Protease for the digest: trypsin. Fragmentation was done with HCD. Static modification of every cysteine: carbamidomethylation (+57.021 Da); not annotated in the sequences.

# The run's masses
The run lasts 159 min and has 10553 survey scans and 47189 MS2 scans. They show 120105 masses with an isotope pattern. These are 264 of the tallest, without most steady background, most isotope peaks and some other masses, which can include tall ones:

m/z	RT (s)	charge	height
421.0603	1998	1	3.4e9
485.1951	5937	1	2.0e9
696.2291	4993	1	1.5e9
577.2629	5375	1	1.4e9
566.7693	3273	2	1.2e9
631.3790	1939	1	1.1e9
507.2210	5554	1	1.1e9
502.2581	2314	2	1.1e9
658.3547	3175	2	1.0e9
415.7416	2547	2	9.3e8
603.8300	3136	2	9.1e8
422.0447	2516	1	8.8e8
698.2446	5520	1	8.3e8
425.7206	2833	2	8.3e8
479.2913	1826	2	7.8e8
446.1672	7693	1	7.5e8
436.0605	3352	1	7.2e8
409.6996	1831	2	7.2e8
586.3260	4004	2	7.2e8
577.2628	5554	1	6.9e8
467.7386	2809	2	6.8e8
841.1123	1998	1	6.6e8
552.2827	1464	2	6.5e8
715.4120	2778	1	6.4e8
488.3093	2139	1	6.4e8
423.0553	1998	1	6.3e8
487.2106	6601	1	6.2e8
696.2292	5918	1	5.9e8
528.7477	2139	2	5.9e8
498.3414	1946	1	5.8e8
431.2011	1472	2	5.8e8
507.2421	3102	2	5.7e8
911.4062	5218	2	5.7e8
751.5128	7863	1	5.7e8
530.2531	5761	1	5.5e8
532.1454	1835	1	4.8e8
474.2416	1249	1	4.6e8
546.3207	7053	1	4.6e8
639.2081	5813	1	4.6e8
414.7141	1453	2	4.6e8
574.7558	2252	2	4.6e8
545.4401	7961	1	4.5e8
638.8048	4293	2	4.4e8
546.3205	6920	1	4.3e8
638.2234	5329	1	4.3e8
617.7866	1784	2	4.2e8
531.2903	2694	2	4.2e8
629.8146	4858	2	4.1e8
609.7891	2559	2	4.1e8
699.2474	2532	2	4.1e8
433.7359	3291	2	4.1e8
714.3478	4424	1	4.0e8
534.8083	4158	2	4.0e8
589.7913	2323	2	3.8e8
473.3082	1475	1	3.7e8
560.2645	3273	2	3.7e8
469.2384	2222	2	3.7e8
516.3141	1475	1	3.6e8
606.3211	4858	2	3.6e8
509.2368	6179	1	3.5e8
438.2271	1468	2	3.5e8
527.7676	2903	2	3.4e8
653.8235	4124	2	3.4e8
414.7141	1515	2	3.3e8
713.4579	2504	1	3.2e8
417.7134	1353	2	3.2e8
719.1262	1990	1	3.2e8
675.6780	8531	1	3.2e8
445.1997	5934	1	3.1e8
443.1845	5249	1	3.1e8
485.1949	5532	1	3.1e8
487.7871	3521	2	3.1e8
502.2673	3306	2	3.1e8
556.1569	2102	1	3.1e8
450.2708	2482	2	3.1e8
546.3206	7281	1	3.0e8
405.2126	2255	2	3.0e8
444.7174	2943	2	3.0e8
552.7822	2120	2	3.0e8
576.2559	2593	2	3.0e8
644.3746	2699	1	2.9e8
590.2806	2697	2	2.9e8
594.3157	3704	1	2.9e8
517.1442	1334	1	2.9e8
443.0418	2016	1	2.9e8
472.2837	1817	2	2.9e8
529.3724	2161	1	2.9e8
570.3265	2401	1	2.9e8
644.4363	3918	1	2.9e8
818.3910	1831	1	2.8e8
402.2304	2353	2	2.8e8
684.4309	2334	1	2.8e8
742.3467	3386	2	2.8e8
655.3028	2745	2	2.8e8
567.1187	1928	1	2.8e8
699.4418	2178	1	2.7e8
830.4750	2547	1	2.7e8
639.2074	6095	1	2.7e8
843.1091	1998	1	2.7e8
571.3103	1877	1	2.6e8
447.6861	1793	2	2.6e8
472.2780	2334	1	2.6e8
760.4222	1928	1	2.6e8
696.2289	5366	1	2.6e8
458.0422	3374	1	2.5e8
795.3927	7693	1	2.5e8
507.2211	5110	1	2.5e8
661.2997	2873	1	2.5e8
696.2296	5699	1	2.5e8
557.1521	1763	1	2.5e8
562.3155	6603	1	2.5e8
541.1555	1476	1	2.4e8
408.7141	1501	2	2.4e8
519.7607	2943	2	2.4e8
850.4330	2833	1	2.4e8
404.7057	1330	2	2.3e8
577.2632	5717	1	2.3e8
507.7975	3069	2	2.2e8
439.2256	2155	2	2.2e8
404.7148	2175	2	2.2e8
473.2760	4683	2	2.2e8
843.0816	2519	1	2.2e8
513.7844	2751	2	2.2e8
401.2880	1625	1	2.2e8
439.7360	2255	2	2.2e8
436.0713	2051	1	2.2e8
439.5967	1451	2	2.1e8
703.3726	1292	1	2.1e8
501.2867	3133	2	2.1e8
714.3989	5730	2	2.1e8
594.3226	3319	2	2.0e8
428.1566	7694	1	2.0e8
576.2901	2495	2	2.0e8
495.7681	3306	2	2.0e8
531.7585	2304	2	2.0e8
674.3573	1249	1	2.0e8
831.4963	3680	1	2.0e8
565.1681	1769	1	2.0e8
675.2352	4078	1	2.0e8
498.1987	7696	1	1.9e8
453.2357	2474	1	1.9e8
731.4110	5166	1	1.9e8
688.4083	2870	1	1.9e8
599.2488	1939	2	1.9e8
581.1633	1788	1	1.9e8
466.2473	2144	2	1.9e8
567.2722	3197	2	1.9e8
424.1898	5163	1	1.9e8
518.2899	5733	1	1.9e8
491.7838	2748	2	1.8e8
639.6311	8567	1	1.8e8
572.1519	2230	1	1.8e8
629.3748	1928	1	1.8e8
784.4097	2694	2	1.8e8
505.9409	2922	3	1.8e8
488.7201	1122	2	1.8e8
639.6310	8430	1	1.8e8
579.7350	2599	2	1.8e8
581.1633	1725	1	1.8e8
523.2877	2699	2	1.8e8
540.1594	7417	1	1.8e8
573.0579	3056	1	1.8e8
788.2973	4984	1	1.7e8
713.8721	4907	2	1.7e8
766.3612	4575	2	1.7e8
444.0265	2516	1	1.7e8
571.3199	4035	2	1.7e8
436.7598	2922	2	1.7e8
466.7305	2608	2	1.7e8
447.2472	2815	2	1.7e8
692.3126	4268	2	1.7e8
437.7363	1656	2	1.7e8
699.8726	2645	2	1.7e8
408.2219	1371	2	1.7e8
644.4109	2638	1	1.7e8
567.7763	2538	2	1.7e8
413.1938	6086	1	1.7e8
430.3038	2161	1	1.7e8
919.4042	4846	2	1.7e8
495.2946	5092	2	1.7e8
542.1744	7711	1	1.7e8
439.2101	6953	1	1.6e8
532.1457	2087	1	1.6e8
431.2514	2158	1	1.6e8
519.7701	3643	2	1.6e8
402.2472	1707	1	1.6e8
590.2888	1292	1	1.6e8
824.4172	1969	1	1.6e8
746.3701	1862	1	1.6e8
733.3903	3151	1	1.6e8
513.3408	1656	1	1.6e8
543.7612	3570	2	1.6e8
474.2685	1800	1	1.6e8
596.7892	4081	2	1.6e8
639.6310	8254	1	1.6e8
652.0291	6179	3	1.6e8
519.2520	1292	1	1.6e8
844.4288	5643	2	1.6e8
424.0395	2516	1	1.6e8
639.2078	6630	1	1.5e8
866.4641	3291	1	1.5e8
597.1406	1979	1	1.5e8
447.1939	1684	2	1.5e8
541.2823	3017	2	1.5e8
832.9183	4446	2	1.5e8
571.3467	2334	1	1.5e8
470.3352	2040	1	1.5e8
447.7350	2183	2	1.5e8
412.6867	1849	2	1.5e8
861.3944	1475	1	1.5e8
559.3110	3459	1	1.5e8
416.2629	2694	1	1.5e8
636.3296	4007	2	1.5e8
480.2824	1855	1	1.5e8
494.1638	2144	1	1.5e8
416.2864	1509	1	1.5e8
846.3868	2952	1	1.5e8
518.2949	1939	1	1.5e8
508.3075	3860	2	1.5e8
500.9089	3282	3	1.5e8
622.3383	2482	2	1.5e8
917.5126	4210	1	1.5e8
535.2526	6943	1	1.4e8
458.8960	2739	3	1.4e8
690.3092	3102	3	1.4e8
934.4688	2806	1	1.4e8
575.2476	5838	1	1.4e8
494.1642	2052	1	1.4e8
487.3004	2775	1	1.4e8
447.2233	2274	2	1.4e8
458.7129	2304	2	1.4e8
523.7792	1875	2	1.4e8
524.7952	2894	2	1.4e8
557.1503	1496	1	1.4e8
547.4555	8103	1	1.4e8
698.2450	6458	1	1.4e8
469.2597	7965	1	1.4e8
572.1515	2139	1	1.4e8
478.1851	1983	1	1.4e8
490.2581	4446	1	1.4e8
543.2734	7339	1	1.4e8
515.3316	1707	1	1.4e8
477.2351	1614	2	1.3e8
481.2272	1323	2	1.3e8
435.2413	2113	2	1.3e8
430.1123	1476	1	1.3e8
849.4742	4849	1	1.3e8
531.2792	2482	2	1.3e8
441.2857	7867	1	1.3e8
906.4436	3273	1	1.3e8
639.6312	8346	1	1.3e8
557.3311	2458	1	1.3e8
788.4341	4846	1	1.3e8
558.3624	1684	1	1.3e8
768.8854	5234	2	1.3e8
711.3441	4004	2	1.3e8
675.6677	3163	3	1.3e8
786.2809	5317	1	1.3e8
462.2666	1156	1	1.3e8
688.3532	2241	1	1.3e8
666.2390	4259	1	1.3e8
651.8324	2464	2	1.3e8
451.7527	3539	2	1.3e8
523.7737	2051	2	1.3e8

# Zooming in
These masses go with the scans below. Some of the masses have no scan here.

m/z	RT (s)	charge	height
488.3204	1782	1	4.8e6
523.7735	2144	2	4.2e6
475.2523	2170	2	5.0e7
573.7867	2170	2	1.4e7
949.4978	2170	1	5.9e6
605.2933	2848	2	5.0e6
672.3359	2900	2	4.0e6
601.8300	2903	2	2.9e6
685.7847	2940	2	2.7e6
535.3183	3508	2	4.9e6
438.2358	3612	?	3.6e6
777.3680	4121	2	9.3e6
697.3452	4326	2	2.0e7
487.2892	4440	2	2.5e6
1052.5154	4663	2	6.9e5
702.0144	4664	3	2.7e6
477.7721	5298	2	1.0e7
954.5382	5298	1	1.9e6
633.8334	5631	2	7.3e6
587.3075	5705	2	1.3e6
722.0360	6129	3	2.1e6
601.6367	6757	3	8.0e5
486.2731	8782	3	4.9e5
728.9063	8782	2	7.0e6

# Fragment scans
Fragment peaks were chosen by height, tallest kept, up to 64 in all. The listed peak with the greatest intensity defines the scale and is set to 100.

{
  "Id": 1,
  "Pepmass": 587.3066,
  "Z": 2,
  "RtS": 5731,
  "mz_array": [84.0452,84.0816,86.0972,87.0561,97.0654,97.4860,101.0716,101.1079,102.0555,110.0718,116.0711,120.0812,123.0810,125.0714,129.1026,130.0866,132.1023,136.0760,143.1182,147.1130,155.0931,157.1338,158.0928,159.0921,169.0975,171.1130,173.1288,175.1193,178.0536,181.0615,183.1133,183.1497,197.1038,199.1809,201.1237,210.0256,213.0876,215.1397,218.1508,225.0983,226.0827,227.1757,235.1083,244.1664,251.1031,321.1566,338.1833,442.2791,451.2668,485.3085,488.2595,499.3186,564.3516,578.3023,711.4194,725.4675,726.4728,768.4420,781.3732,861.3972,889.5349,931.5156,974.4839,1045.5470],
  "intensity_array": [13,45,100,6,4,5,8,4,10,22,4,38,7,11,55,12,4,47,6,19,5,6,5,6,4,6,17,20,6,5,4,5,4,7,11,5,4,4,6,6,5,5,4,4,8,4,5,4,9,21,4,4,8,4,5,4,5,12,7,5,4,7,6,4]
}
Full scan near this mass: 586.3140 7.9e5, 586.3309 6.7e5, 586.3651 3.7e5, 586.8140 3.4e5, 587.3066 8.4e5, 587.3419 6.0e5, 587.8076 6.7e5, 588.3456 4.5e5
Identified fragments: {"y1 +R": 175.1193, "y2 +Y": 338.1833, "y3 +L": 451.2668, "y4 +I": 564.3516, "y5 +F": 711.4194, "y6 +G": 768.4420, "y8 +NY": 1045.5470, "y1-NH3": 158.0928, "y2-NH3": 321.1566, "b2-H2O": 225.0983, "b2-NH3": 226.0827, "a1": 101.0716, "precursor-H2O^2+": 578.3023, "int IL-CO": 199.1809, "int IL": 227.1757, "imm Q-NH3": 84.0452, "imm L/I": 86.0972, "imm N": 87.0561, "imm F": 120.0812, "imm Y": 136.0760}
Ranking:
1. QNYGFILYR (0.50)
2. QNYGFLLYR (0.50)
These differ only by I and L, which have the same mass.

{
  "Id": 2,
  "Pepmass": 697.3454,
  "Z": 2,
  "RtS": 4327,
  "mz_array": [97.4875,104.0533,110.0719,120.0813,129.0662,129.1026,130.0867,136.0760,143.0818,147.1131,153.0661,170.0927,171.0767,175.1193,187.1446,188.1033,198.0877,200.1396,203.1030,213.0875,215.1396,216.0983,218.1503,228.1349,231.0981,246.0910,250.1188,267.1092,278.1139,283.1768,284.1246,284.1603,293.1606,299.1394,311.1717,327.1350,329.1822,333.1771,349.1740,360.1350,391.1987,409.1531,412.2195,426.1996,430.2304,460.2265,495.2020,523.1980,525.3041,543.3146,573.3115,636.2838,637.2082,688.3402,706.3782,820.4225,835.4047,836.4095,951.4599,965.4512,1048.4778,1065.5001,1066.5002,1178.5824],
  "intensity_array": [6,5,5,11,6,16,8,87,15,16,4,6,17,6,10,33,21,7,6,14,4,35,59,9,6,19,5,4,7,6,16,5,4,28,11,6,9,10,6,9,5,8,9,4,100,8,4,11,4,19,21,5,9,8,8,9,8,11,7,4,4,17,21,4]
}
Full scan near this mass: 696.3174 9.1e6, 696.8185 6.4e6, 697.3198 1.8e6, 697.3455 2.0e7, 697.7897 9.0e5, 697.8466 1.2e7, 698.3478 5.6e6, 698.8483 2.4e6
Identified fragments: {"y1 +K": 147.1131, "y2 +A": 218.1503, "y3 +D": 333.1771, "y4 +P": 430.2304, "y5 +L": 543.3146, "y6 +Y": 706.3782, "y7 +N": 820.4225, "y8 +M": 951.4599, "y9 +N": 1065.5001, "y10 +L": 1178.5824, "b2 +NT": 216.0983, "b3 +L": 329.1822, "y1-H2O": 129.1026, "y1-NH3": 130.0867, "y2-H2O": 200.1396, "y4-H2O": 412.2195, "y5-H2O": 525.3041, "y9-NH3": 1048.4778, "b2-H2O": 198.0877, "b3-H2O": 311.1717, "b4-NH3": 426.1996, "a2": 188.1033, "precursor-H2O^2+": 688.3402, "int TL-CO": 187.1446, "int PD": 213.0875, "int TL": 215.1396, "int LN": 228.1349, "int NM": 246.0910, "int NY-CO": 250.1188, "int NY": 278.1139, "int PDA": 284.1246, "int NMN": 360.1350, "int NYL": 391.1987, "int MNY": 409.1531, "int TLNM": 460.2265, "int NMNY": 523.1980, "imm M": 104.0533, "imm Y": 136.0760, "y9 M+1": 1066.5002}
Ranking:
1. NTLNMNYLPDAK (0.99)

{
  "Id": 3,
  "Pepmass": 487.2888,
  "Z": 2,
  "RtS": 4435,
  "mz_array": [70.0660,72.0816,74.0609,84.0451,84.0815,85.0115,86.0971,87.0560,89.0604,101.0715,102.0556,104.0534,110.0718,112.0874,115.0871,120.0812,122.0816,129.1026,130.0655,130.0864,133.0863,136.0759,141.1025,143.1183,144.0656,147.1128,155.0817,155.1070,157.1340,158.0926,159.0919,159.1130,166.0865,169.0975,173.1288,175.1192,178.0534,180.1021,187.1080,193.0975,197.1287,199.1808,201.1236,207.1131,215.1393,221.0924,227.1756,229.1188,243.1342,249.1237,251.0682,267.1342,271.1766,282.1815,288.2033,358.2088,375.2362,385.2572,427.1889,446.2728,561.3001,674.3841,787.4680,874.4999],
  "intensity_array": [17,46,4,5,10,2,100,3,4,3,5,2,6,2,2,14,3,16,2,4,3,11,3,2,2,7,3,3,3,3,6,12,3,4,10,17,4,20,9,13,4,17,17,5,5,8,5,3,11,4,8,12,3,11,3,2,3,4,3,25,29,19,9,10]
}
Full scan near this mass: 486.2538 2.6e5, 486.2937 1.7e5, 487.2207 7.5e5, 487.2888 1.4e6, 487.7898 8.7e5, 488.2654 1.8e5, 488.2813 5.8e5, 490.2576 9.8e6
Identified fragments: {"y1 +R": 175.1192, "y2 +L": 288.2033, "y3 +S": 375.2362, "y4 +A": 446.2728, "y5 +D": 561.3001, "y6 +I": 674.3841, "y7 +L": 787.4680, "y8 +S": 874.4999, "b2 +VS": 187.1080, "y1-NH3": 158.0926, "y2-NH3": 271.1766, "y3-NH3": 358.2088, "b2-H2O": 169.0975, "b3-H2O": 282.1815, "a2": 159.1130, "int SL-CO": 173.1288, "int LI-CO": 199.1808, "int SL": 201.1236, "int LI": 227.1756, "int ID": 229.1188, "imm V": 72.0816, "imm L/I": 86.0971, "imm R-NH3": 112.0874}
Ranking:
1. VSLIDASLR (0.99)

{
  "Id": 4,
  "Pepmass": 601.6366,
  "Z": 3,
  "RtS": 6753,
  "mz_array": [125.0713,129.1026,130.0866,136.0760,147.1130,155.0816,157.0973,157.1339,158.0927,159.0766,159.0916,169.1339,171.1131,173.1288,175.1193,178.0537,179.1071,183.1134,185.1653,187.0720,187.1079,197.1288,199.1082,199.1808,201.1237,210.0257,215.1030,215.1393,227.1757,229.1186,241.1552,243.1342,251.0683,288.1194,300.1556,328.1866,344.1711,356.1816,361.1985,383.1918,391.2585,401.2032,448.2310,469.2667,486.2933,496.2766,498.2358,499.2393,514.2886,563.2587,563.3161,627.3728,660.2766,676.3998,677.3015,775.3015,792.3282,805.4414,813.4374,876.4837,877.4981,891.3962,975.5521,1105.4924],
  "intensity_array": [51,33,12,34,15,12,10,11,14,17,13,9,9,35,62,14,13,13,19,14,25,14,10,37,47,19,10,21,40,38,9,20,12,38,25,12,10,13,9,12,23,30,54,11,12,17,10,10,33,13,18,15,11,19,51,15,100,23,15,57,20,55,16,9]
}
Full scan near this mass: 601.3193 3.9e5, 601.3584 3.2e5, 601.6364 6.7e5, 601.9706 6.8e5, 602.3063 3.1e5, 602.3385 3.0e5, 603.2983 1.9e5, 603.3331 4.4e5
Identified fragments: {"y1 +R": 175.1193, "y2 +W": 361.1985, "y3 +S": 448.2310, "y4 +D": 563.2587, "y5 +N": 677.3015, "y6 +D": 792.3282, "y7 +V": 891.3962, "y9 +DV": 1105.4924, "b2 +TG": 159.0766, "b3 +E": 288.1194, "b4 +L": 401.2032, "b5 +L": 514.2886, "b6 +L": 627.3728, "b8 +AD": 813.4374, "y1-NH3": 158.0927, "y2-NH3": 344.1711, "y5-NH3": 660.2766, "y6-NH3": 775.3015, "b4-H2O": 383.1918, "b5-H2O": 496.2766, "a5": 486.2933, "int GE": 187.0720, "int DV-CO": 187.1079, "int LL-CO": 199.1808, "int DV": 215.1030, "int EL-CO": 215.1393, "int LL": 227.1757, "int EL": 243.1342, "int GEL": 300.1556, "imm W": 159.0916}
Ranking:
1. TGELLLADVVDNDSWR (0.99)

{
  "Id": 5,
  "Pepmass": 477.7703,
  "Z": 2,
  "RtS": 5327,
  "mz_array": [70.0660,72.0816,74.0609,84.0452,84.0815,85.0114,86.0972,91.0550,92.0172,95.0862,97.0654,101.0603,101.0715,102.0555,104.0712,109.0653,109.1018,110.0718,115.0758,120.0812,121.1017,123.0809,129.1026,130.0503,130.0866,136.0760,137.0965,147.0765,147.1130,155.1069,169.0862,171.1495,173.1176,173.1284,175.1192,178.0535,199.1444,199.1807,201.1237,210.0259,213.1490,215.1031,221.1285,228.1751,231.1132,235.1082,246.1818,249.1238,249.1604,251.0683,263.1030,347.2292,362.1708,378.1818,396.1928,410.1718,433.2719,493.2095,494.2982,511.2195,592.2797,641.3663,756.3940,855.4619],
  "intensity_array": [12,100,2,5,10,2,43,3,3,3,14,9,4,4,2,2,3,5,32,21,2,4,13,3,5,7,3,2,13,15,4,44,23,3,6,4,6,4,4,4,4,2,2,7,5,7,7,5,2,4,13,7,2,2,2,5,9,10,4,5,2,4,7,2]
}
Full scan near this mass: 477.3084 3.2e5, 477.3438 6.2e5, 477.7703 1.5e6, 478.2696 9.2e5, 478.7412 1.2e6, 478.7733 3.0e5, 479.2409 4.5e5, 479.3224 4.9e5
Identified fragments: {"y1 +K": 147.1130, "y2 +V": 246.1818, "y3 +T": 347.2292, "y4 +F": 494.2982, "y5 +F": 641.3663, "y6 +D": 756.3940, "y7 +V": 855.4619, "b2 +VV": 199.1444, "y1-H2O": 129.1026, "y1-NH3": 130.0866, "a2": 171.1495, "int VDF": 362.1708, "int FFT-H2O": 378.1818, "int FFT": 396.1928, "int DFF": 410.1718, "int DFFT": 511.2195, "imm V": 72.0816, "imm T": 74.0609, "imm K-NH3": 84.0815, "imm F": 120.0812}
Ranking:
1. VVDFFTVK (0.99)

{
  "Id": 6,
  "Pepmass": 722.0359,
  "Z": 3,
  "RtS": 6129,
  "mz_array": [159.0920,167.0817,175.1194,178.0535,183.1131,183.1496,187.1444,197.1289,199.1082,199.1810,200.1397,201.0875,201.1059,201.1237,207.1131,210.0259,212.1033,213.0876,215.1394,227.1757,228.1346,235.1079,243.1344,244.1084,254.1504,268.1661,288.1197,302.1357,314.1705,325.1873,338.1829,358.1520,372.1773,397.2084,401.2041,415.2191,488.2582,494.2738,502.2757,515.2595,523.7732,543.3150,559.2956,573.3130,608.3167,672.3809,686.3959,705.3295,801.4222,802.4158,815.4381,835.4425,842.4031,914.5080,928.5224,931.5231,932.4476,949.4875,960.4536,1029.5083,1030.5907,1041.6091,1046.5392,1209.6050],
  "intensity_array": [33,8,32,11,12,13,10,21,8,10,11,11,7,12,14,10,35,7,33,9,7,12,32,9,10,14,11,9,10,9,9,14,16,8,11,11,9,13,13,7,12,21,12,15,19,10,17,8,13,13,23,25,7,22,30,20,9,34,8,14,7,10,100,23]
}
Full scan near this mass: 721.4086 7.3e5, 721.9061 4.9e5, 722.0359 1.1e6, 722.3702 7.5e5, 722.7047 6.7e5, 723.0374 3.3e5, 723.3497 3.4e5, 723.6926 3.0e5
Identified fragments: {"y1 +R": 175.1194, "y2 +Y": 338.1829, "y4 +GV": 494.2738, "y5 +N": 608.3167, "y7 +IN": 835.4425, "y8 +N": 949.4875, "y9 +P": 1046.5392, "y9^2+": 523.7732, "y10 +Y": 1209.6050, "b2 +IE": 243.1344, "b3 +E": 372.1773, "b7": 842.4031, "y6-NH3": 705.3295, "y9-NH3": 1029.5083, "y9-NH3^2+": 515.2595, "a2": 215.1394, "int LN-CO": 200.1397, "int PN": 212.1033, "int LN": 228.1346, "int GW": 244.1084, "int PNI": 325.1873, "int NGW": 358.1520, "imm W": 159.0920}
Ranking:
1. IEELNGWIYPNINNGVYR (0.99)

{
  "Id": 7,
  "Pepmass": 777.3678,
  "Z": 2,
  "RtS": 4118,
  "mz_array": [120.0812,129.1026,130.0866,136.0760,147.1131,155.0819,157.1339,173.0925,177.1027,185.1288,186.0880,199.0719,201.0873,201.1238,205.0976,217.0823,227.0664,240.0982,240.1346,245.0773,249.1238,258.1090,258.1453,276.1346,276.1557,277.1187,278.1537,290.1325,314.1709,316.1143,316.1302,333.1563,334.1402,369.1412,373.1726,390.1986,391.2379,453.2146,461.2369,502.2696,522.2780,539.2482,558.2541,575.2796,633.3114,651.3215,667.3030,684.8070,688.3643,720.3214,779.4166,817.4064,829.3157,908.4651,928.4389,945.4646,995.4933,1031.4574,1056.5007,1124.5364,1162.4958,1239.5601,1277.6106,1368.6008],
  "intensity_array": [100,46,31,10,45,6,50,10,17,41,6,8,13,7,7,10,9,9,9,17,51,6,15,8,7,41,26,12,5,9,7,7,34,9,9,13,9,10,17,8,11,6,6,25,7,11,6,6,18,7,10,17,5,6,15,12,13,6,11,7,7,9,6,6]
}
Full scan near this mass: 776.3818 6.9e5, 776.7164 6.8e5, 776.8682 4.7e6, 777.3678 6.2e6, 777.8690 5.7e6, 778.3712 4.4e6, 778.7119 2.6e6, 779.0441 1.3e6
Identified fragments: {"y1 +K": 147.1131, "y2 +E": 276.1557, "y3 +N": 390.1986, "y4 +A": 461.2369, "y5 +N": 575.2796, "y6 +L": 688.3643, "y7 +E": 817.4064, "y8 +Q": 945.4646, "y11 +GFQ": 1277.6106, "b2 +FE": 277.1187, "b3 +G": 334.1402, "y1-H2O": 129.1026, "y1-NH3": 130.0866, "y2-H2O": 258.1453, "y3-NH3": 373.1726, "y5-NH3": 558.2541, "y8-NH3": 928.4389, "y9-NH3": 1056.5007, "b3-H2O": 316.1302, "a2": 249.1238, "int GF-CO": 177.1027, "int NA": 186.0880, "int GF": 205.0976, "int QE-H2O": 240.0982, "int QE": 258.1090, "int FQ": 276.1346, "int GFQ": 333.1563, "imm F": 120.0812}
Ranking:
1. FEGFQQELNANEK (0.99)

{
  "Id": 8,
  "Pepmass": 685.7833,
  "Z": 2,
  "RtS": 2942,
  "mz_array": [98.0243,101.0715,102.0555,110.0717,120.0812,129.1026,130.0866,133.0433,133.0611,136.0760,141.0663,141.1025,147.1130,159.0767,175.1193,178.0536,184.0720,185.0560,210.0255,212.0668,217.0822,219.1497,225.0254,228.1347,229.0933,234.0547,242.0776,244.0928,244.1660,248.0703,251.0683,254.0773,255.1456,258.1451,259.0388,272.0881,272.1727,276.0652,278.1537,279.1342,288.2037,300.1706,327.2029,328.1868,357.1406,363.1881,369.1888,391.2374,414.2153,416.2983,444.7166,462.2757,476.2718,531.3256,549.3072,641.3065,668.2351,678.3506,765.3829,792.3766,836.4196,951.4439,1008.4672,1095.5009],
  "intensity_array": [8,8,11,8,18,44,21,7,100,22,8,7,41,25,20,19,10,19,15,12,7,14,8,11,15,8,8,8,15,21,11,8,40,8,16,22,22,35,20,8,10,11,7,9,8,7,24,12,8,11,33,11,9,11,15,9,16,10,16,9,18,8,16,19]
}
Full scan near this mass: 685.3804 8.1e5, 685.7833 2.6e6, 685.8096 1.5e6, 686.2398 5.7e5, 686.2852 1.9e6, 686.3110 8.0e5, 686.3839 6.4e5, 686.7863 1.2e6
Identified fragments: {"y1 +K": 147.1130, "y2 +M": 278.1537, "y3 +L": 391.2374, "y4 +A": 462.2757, "y5 +S": 549.3072, "y6 +E": 678.3506, "y7 +S": 765.3829, "y8 +A": 836.4196, "y9 +D": 951.4439, "y10 +G": 1008.4672, "y11 +S": 1095.5009, "b2 +DC": 276.0652, "y1-H2O": 129.1026, "y1-NH3": 130.0866, "a2": 248.0703, "int GDA": 244.0928, "imm E": 102.0555, "imm C(cam)": 133.0433}
Ranking:
1. DCSGDASESALMK (0.99)

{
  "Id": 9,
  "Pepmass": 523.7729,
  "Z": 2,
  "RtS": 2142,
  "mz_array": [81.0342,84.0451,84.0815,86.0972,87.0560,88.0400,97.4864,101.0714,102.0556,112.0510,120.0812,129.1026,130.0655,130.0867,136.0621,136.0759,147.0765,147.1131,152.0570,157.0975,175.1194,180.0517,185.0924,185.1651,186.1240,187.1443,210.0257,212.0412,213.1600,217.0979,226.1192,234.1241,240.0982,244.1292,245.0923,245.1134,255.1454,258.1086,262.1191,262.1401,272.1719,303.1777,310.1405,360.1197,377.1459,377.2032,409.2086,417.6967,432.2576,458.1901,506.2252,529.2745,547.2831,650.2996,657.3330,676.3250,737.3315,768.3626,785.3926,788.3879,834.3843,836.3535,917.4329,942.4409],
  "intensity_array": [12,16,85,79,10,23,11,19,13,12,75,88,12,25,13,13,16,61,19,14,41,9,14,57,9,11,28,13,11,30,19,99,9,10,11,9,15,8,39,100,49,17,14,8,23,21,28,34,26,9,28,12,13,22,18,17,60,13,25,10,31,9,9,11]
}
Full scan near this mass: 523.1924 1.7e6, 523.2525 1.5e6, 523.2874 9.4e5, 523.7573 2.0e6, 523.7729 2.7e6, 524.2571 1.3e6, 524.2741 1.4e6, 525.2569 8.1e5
Identified fragments: {"y1 +R": 175.1194, "y2 +Q": 303.1777, "y7": 788.3879, "y8 +E": 917.4329, "imm E-H2O": 84.0451, "imm K-NH3": 84.0815, "imm L/I": 86.0972, "imm D": 88.0400, "imm Q": 101.0714, "imm E": 102.0556}
Ranking:
1. KELGEADQR via the M+1 peak (0.50)

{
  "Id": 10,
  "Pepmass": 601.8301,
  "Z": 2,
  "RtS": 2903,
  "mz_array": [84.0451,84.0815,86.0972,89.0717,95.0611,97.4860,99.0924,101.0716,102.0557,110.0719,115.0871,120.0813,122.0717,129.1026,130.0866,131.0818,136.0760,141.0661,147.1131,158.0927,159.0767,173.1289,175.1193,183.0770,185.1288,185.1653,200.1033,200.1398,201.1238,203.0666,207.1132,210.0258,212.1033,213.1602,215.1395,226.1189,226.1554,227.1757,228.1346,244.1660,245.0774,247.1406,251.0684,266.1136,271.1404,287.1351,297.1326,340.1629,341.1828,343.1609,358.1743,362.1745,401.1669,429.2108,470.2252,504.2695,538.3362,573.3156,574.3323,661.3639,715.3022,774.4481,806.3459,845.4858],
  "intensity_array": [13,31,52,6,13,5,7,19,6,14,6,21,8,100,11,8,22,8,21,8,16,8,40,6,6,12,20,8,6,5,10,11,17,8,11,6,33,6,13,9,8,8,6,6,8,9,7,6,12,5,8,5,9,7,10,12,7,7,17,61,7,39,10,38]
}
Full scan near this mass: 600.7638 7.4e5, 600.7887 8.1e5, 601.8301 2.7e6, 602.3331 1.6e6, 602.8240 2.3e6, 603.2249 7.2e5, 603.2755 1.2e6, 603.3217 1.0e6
Identified fragments: {"y1 +R": 175.1193, "y6": 574.3323, "y7 +S": 661.3639, "y8 +I": 774.4481, "y9 +A": 845.4858, "b2 +AS": 159.0767, "b4 +AQ": 358.1743, "b5 +A": 429.2108, "y1-NH3": 158.0927, "b2-H2O": 141.0661, "b3-H2O": 212.1033, "b4-H2O": 340.1629, "a2": 131.0818, "int AQA": 271.1404, "int SAQ": 287.1351, "imm Q-NH3": 84.0451, "imm L/I": 86.0972, "imm Q": 101.0716}
Ranking:
1. ASAQAISGTGALR (0.99)

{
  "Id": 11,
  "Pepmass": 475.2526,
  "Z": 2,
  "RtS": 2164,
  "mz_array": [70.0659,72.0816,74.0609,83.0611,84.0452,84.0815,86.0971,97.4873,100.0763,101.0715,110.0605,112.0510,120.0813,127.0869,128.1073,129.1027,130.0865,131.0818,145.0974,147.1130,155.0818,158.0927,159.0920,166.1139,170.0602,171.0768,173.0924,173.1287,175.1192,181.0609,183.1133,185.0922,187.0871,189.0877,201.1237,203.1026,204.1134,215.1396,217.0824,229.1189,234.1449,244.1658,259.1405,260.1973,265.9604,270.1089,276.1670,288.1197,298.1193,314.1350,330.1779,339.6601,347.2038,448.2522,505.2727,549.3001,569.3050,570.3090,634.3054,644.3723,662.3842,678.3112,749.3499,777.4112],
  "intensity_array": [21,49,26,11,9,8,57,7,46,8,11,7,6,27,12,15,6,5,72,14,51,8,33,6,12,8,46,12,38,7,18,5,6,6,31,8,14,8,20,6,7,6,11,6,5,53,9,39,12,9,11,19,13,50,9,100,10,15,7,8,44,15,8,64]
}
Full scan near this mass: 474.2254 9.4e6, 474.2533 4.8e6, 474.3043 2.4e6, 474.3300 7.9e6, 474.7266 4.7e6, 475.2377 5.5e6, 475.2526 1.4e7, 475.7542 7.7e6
Identified fragments: {"y1 +R": 175.1192, "y2 +T": 276.1670, "y3 +A": 347.2038, "y4 +T": 448.2522, "y5 +T": 549.3001, "y6 +L": 662.3842, "y7 +D": 777.4112, "b2 +AT": 173.0924, "b3 +D": 288.1197, "y1-NH3": 158.0927, "y2-NH3": 259.1405, "y3-NH3": 330.1779, "y6-H2O": 644.3723, "b2-H2O": 155.0818, "b3-H2O": 270.1089, "a2": 145.0974, "int TT-H2O": 185.0922, "int TD-CO": 189.0877, "int DL-CO": 201.1237, "int TT": 203.1026, "int LT": 215.1396, "int TD": 217.0824, "int DL": 229.1189, "imm T": 74.0609, "imm L/I": 86.0971}
Ranking:
1. ATDLTTATR (0.99)

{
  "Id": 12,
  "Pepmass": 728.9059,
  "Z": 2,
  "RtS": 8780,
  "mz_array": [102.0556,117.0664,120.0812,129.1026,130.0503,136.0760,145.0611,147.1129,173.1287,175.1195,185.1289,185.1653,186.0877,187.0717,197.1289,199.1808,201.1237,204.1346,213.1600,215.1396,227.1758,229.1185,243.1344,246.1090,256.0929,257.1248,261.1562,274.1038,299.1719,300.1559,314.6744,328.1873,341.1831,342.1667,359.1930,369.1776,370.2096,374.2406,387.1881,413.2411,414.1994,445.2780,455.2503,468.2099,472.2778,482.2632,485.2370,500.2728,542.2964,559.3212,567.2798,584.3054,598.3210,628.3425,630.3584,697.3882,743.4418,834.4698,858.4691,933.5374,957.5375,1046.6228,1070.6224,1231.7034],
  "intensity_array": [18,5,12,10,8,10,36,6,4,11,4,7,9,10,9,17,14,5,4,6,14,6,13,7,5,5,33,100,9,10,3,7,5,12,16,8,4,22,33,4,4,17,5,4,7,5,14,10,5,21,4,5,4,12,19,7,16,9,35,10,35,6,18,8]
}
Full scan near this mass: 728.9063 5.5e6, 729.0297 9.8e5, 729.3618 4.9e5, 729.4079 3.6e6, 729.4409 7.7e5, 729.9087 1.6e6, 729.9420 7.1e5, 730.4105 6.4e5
Identified fragments: -
Ranking: not identified

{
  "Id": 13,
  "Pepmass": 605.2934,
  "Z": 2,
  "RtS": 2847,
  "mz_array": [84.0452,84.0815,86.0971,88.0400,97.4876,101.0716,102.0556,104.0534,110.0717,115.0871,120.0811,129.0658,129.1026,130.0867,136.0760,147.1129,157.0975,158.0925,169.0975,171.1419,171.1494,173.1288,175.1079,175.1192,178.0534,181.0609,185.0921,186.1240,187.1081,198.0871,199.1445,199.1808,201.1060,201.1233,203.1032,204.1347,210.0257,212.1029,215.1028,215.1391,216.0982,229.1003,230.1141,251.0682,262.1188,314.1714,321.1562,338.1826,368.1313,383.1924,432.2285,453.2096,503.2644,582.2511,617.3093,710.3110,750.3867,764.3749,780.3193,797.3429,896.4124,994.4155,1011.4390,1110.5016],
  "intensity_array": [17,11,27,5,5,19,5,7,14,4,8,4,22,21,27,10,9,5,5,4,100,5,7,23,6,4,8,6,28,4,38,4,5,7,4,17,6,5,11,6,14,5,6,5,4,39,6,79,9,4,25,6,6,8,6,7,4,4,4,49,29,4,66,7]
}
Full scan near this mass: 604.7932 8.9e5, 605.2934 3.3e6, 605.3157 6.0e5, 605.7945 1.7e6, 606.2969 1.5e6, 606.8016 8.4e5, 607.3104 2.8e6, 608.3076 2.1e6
Identified fragments: {"y1 +R": 175.1192, "y2 +Y": 338.1826, "y3 +D": 453.2096, "y4 +E": 582.2511, "y5 +Q": 710.3110, "y6 +S": 797.3429, "y7 +V": 896.4124, "y8 +D": 1011.4390, "y9 +V": 1110.5016, "b2 +VV": 199.1445, "b3 +D": 314.1714, "y1-NH3": 158.0925, "y2-NH3": 321.1562, "y6-NH3": 780.3193, "y8-NH3": 994.4155, "a2": 171.1494, "int VS-H2O": 169.0975, "int VS": 187.1081, "int SQ-H2O": 198.0871, "int VD": 215.1028, "int SQ": 216.0982, "imm E-H2O": 84.0452, "imm D": 88.0400, "imm Q": 101.0716, "imm E": 102.0556, "imm Y": 136.0760}
Ranking:
1. VVDVSQEDYR (0.99)

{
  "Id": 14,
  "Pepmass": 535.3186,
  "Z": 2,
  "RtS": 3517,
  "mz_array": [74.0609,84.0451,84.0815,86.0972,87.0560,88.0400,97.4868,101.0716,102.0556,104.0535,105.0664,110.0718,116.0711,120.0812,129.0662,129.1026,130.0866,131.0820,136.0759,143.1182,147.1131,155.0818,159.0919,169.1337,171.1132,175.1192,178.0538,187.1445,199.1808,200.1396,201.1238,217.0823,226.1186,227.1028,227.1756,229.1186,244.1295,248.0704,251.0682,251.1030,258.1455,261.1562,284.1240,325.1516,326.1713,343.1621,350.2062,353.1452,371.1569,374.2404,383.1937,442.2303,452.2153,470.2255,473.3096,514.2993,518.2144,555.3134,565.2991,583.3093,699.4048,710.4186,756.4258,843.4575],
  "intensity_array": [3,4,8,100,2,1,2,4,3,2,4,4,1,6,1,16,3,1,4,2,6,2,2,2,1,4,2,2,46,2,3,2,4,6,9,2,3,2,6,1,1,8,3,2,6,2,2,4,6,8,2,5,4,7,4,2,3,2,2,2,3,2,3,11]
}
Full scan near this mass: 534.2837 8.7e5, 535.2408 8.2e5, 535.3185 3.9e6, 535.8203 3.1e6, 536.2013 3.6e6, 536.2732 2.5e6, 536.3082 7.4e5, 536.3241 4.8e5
Identified fragments: {"y1 +K": 147.1131, "y2 +N": 261.1562, "y3 +L": 374.2404, "y4 +V": 473.3096, "y6 +PE": 699.4048, "y6^2+": 350.2062, "y7 +G": 756.4258, "y8 +S": 843.4575, "b2 +II": 227.1756, "y1-H2O": 129.1026, "y1-NH3": 130.0866, "y2-NH3": 244.1295, "a2": 199.1808, "int GP": 155.0818, "int IS": 201.1238, "int PE": 227.1028, "int EV": 229.1186, "int ISG": 258.1455, "int GPE": 284.1240, "int PEV": 326.1713, "int SGPE": 371.1569, "int GPEV": 383.1937, "imm E-H2O": 84.0451, "imm K-NH3": 84.0815, "imm L/I": 86.0972, "imm N": 87.0560, "imm E": 102.0556}
Ranking:
1. IISGPEVLNK (0.99)

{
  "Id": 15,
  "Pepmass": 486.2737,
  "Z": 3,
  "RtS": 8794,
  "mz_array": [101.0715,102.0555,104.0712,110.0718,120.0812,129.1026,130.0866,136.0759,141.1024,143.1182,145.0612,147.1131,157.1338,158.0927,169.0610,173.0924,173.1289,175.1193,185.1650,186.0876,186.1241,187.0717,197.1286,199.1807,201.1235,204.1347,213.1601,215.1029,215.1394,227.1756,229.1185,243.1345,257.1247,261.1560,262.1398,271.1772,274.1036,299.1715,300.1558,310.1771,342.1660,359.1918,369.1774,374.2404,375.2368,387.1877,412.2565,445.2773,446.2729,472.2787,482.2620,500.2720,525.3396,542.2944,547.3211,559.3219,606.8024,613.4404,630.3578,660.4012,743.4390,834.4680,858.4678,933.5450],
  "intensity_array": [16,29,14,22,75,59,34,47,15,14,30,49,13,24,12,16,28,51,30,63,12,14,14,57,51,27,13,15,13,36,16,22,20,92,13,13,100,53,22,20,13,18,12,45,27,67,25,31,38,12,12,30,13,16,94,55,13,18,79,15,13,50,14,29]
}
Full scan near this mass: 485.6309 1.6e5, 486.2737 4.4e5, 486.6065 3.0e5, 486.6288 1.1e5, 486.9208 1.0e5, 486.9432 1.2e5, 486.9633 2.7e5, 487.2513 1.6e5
Identified fragments: {"y1 +K": 147.1131, "y2 +G": 204.1347, "y3 +G": 261.1560, "y4 +L": 374.2404, "y5 +A": 445.2773, "y6 +N": 559.3219, "y7 +A": 630.3578, "y8 +L": 743.4390, "y9 +D": 858.4678, "b2 +SG": 145.0612, "b4 +E(+14.02)V": 387.1877, "b5 +L": 500.2720, "y1-H2O": 129.1026, "y1-NH3": 130.0866, "y2-H2O": 186.1241, "y6-NH3": 542.2944, "b4-H2O": 369.1774, "b5-H2O": 482.2620, "a4": 359.1918, "a5": 472.2787, "int ANA": 257.1247, "int LAN": 299.1715, "int GE(+14.02)V": 300.1558}
Ranking:
1. SGE(+14.02)VLVDLANALGGK (0.30)

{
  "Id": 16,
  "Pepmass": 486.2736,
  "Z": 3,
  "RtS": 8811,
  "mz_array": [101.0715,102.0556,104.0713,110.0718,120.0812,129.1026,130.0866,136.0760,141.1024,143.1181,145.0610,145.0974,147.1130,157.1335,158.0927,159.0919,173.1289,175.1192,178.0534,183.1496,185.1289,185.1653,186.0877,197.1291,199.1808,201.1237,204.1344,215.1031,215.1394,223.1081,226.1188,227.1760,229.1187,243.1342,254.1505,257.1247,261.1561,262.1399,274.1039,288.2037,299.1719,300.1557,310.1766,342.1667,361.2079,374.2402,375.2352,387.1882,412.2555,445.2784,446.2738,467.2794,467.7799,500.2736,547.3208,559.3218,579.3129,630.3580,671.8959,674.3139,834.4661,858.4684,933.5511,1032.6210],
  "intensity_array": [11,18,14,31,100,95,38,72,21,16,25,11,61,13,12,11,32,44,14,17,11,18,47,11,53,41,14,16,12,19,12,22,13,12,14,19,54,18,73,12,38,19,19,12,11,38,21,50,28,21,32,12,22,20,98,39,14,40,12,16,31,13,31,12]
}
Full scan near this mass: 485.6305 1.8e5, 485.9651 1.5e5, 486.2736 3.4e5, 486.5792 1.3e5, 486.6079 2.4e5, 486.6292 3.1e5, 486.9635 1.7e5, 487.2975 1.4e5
Identified fragments: {"y1 +K": 147.1130, "y2 +G": 204.1344, "y3 +G": 261.1561, "y4 +L": 374.2402, "y5 +A": 445.2784, "y6 +N": 559.3218, "y7 +A": 630.3580, "y9 +DL": 858.4684, "b2 +SG": 145.0610, "b4 +E(+14.02)V": 387.1882, "b5 +L": 500.2736, "y1-H2O": 129.1026, "y1-NH3": 130.0866, "int ANA": 257.1247, "int LAN": 299.1719, "int GE(+14.02)V": 300.1557}
Ranking:
1. SGE(+14.02)VLVDLANALGGK (0.25)

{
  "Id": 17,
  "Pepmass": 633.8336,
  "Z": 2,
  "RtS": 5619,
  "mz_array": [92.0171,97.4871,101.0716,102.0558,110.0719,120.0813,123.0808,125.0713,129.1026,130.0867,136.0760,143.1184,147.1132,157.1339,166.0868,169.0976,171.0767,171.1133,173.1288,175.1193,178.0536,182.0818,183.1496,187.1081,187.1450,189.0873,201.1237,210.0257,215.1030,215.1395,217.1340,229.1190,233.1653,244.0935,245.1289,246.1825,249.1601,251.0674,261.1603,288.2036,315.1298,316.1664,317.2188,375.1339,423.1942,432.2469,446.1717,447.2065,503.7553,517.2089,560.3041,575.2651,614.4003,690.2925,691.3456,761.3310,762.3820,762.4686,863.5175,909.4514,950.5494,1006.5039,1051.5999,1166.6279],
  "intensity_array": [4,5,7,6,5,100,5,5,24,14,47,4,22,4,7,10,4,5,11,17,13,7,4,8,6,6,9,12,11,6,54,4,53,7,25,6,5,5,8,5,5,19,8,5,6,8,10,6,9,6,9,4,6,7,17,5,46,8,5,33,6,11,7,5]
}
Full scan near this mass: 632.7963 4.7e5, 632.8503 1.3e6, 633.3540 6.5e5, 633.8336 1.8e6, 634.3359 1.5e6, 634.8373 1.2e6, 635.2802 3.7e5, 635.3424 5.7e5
Identified fragments: {"y1 +K": 147.1132, "y2 +V": 246.1825, "y3 +A": 317.2188, "y4 +D": 432.2469, "y5 +Q": 560.3041, "y6 +M": 691.3456, "y7 +A": 762.3820, "y8 +F": 909.4514, "y9 +P": 1006.5039, "y9^2+": 503.7553, "b2 +FL": 261.1603, "y1-H2O": 129.1026, "y1-NH3": 130.0867, "a2": 233.1653, "int AV-CO": 143.1184, "int AV": 171.1133, "int PF-CO": 217.1340, "int QD": 244.0935, "int PF": 245.1289, "int QDA": 315.1298, "int PFA": 316.1664, "int MQD": 375.1339, "int AMQD": 446.1717, "int PFAM": 447.2065, "int PFAMQ": 575.2651, "int PFAMQD": 690.2925, "imm Q": 101.0716, "imm F": 120.0813}
Ranking:
1. FLPFAMQDAVK (0.99)

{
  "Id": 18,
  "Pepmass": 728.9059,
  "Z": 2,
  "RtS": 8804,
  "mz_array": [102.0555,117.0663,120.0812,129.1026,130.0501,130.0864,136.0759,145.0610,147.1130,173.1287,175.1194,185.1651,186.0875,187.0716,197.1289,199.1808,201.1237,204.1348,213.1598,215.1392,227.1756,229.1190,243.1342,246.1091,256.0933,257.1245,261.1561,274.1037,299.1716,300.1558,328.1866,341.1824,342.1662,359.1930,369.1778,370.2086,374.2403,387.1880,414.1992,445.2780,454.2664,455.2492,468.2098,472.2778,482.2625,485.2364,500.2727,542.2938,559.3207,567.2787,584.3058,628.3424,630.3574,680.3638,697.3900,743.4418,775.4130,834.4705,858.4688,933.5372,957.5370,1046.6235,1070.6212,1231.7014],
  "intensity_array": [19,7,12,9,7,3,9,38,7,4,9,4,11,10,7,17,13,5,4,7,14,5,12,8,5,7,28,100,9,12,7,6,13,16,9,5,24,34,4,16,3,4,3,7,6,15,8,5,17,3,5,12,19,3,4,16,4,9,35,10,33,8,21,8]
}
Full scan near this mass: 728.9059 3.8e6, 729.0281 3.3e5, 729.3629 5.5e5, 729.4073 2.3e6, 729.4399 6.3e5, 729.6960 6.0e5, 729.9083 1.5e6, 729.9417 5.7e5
Identified fragments: -
Ranking: no reliable match

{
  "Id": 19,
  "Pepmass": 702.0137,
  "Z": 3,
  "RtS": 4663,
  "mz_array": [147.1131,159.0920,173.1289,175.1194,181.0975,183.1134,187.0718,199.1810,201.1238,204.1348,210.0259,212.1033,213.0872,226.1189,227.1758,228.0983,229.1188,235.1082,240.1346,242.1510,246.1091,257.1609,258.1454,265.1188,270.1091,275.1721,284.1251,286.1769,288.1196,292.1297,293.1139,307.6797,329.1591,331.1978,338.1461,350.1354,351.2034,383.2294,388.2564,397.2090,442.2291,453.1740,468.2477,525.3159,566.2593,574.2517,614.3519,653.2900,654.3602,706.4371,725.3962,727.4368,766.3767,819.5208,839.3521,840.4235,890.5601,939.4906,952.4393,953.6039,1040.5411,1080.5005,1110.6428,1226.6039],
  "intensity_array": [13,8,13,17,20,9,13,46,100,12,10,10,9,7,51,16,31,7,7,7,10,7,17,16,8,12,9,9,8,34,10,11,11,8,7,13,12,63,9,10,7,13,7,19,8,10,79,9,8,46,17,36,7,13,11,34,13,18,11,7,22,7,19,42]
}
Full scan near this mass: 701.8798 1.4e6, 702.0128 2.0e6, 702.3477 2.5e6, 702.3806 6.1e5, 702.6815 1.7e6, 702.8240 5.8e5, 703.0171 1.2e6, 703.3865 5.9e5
Identified fragments: {"y1 +K": 147.1131, "y2 +Q": 275.1721, "y3 +I": 388.2564, "y4 +H": 525.3159, "y5 +E": 654.3602, "y6 +A": 725.3962, "y7 +D": 840.4235, "y8 +V": 939.4906, "y9 +T": 1040.5411, "y11 +GE": 1226.6039, "b2 +DL": 229.1188, "y2-H2O": 257.1609, "y2-NH3": 258.1454, "a2": 201.1238, "int TSG-H2O": 228.0983, "int TSG": 246.1091, "int GET-H2O": 270.1091, "int GET": 288.1196, "int AEH": 338.1461, "int DAEH": 453.1740}
Ranking:
1. DLYQTSGIGETVDAEHIQK (0.99)

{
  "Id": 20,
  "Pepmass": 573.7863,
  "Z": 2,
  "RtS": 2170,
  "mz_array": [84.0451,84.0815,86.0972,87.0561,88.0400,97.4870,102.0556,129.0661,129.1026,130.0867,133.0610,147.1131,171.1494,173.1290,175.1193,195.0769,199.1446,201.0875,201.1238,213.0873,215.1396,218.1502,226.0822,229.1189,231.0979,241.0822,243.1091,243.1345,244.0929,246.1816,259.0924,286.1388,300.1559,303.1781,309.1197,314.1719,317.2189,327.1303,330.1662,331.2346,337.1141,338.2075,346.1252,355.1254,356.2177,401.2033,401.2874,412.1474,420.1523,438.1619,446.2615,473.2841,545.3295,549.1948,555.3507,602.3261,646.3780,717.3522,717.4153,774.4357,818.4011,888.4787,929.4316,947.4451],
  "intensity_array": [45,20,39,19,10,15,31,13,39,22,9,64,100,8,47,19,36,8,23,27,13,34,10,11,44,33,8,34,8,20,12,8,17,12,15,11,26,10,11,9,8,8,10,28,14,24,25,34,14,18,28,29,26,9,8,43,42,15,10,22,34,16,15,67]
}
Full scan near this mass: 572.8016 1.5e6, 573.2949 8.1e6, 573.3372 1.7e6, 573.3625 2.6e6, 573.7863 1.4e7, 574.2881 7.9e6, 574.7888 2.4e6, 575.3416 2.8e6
Identified fragments: {"y1 +K": 147.1131, "y2 +V": 246.1816, "y3 +A": 317.2189, "y4 +E": 446.2615, "y5 +V": 545.3295, "y6 +T": 646.3780, "y7 +A": 717.4153, "y8 +G": 774.4357, "y9 +N": 888.4787, "b2 +EE": 259.0924, "y1-H2O": 129.1026, "y1-NH3": 130.0867, "b2-H2O": 241.0822, "b3-H2O": 355.1254, "b4-H2O": 412.1474, "a1": 102.0556, "a2": 231.0979, "int NGA": 243.1091, "int VEA": 300.1559, "int TVE": 330.1662, "int ATVE": 401.2033, "imm E-H2O": 84.0451, "imm K-NH3": 84.0815, "imm N": 87.0561}
Ranking:
1. EENGATVEAVK (0.99)

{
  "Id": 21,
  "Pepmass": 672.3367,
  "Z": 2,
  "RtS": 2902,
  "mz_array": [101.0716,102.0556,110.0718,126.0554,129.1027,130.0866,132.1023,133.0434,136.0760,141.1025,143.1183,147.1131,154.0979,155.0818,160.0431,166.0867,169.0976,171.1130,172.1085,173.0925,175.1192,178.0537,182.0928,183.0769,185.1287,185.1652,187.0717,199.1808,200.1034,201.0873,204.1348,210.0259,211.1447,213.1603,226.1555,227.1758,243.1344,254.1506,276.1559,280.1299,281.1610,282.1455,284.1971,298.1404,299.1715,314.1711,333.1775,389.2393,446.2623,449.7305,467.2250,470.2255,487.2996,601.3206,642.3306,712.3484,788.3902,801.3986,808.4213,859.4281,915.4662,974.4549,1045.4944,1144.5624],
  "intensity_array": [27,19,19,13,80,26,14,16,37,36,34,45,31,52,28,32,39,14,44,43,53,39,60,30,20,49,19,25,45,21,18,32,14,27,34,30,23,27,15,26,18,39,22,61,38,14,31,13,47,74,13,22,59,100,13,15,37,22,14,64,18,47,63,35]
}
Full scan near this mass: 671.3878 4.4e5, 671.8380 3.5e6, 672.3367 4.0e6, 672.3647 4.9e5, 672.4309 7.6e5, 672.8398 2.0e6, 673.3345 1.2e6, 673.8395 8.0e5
Identified fragments: {"y1 +R": 175.1192, "y4 +LQA": 487.2996, "y7 +DAD": 788.3902, "y8 +A": 859.4281, "y9 +D": 974.4549, "y10 +A": 1045.4944, "y11 +V": 1144.5624, "b2 +QA": 200.1034, "b3 +V": 299.1715, "b2-H2O": 182.0928, "b2-NH3": 183.0769, "b3-H2O": 281.1610, "b3-NH3": 282.1455, "b5-H2O": 467.2250, "a1": 101.0716, "a2": 172.1085}
Ranking:
1. QAVADADADLQAR (0.99)

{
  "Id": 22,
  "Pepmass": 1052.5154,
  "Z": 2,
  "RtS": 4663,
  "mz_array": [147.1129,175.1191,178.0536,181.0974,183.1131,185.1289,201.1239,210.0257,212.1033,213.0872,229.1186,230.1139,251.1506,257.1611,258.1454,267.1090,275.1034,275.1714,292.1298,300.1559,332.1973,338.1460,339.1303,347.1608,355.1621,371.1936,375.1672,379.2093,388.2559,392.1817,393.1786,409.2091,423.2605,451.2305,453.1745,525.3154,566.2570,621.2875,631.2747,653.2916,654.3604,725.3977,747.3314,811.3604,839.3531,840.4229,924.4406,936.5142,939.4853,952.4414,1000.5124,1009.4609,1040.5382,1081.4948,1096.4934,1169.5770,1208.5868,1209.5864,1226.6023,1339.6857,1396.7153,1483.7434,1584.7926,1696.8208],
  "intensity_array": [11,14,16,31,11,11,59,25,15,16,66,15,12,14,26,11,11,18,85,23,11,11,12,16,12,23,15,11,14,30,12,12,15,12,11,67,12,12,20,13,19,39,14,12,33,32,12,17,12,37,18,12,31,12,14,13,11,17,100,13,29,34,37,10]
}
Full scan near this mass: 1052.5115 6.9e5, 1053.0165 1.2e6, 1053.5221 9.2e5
Same neutral mass as scan 19, in a different charge state and at about the same time. Recurring here: that scan's y3, y4, y5, y6, y7, y8, y9 and y11.
Identified fragments: {"y1 +K": 147.1129, "y2 +Q": 275.1714, "y3 +I": 388.2559, "y4 +H": 525.3154, "y5 +E": 654.3604, "y6 +A": 725.3977, "y7 +D": 840.4229, "y8 +V": 939.4853, "y9 +T": 1040.5382, "y10 +E": 1169.5770, "y11 +G": 1226.6023, "y12 +I": 1339.6857, "y13 +G": 1396.7153, "y14 +S": 1483.7434, "y15 +T": 1584.7926, "b2 +DL": 229.1186, "b3 +Y": 392.1817, "b5 +QT": 621.2875, "y2-H2O": 257.1611, "y2-NH3": 258.1454, "y11-H2O": 1208.5868, "y11-NH3": 1209.5864, "b7-H2O": 747.3314, "a2": 201.1239, "int QT-H2O": 212.1033, "int QT": 230.1139, "int HI": 251.1506, "int EH": 267.1090, "int YQ": 292.1298, "int IGE": 300.1559, "int AEH": 338.1460, "int YQT-H2O": 375.1672, "int HIQ": 379.2093, "int YQT": 393.1786, "int AEHI": 451.2305, "int DAEH": 453.1745}
Ranking:
1. DLYQTSGIGETVDAEHIQK (0.99)

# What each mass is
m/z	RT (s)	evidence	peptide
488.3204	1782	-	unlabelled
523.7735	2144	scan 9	KELGEADQR via the M+1 peak (only a guess)
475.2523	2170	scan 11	ATDLTTATR
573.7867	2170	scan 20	EENGATVEAVK
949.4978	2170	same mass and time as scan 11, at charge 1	ATDLTTATR
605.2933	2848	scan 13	VVDVSQEDYR
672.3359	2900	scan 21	QAVADADADLQAR
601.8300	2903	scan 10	ASAQAISGTGALR
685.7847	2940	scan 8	DCSGDASESALMK
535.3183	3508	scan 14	IISGPEVLNK
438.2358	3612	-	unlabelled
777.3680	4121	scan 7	FEGFQQELNANEK
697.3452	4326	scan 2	NTLNMNYLPDAK
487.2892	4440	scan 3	VSLIDASLR
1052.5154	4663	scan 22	DLYQTSGIGETVDAEHIQK
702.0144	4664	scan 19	DLYQTSGIGETVDAEHIQK
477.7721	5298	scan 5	VVDFFTVK
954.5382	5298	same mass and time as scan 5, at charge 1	VVDFFTVK
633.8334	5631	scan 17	FLPFAMQDAVK
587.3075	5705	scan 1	QNYGFILYR (I or L uncertain)
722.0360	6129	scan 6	IEELNGWIYPNINNGVYR
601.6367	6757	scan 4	TGELLLADVVDNDSWR
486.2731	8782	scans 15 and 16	SGE(+14.02)VLVDLANALGGK (only a guess)
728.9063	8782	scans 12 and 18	unlabelled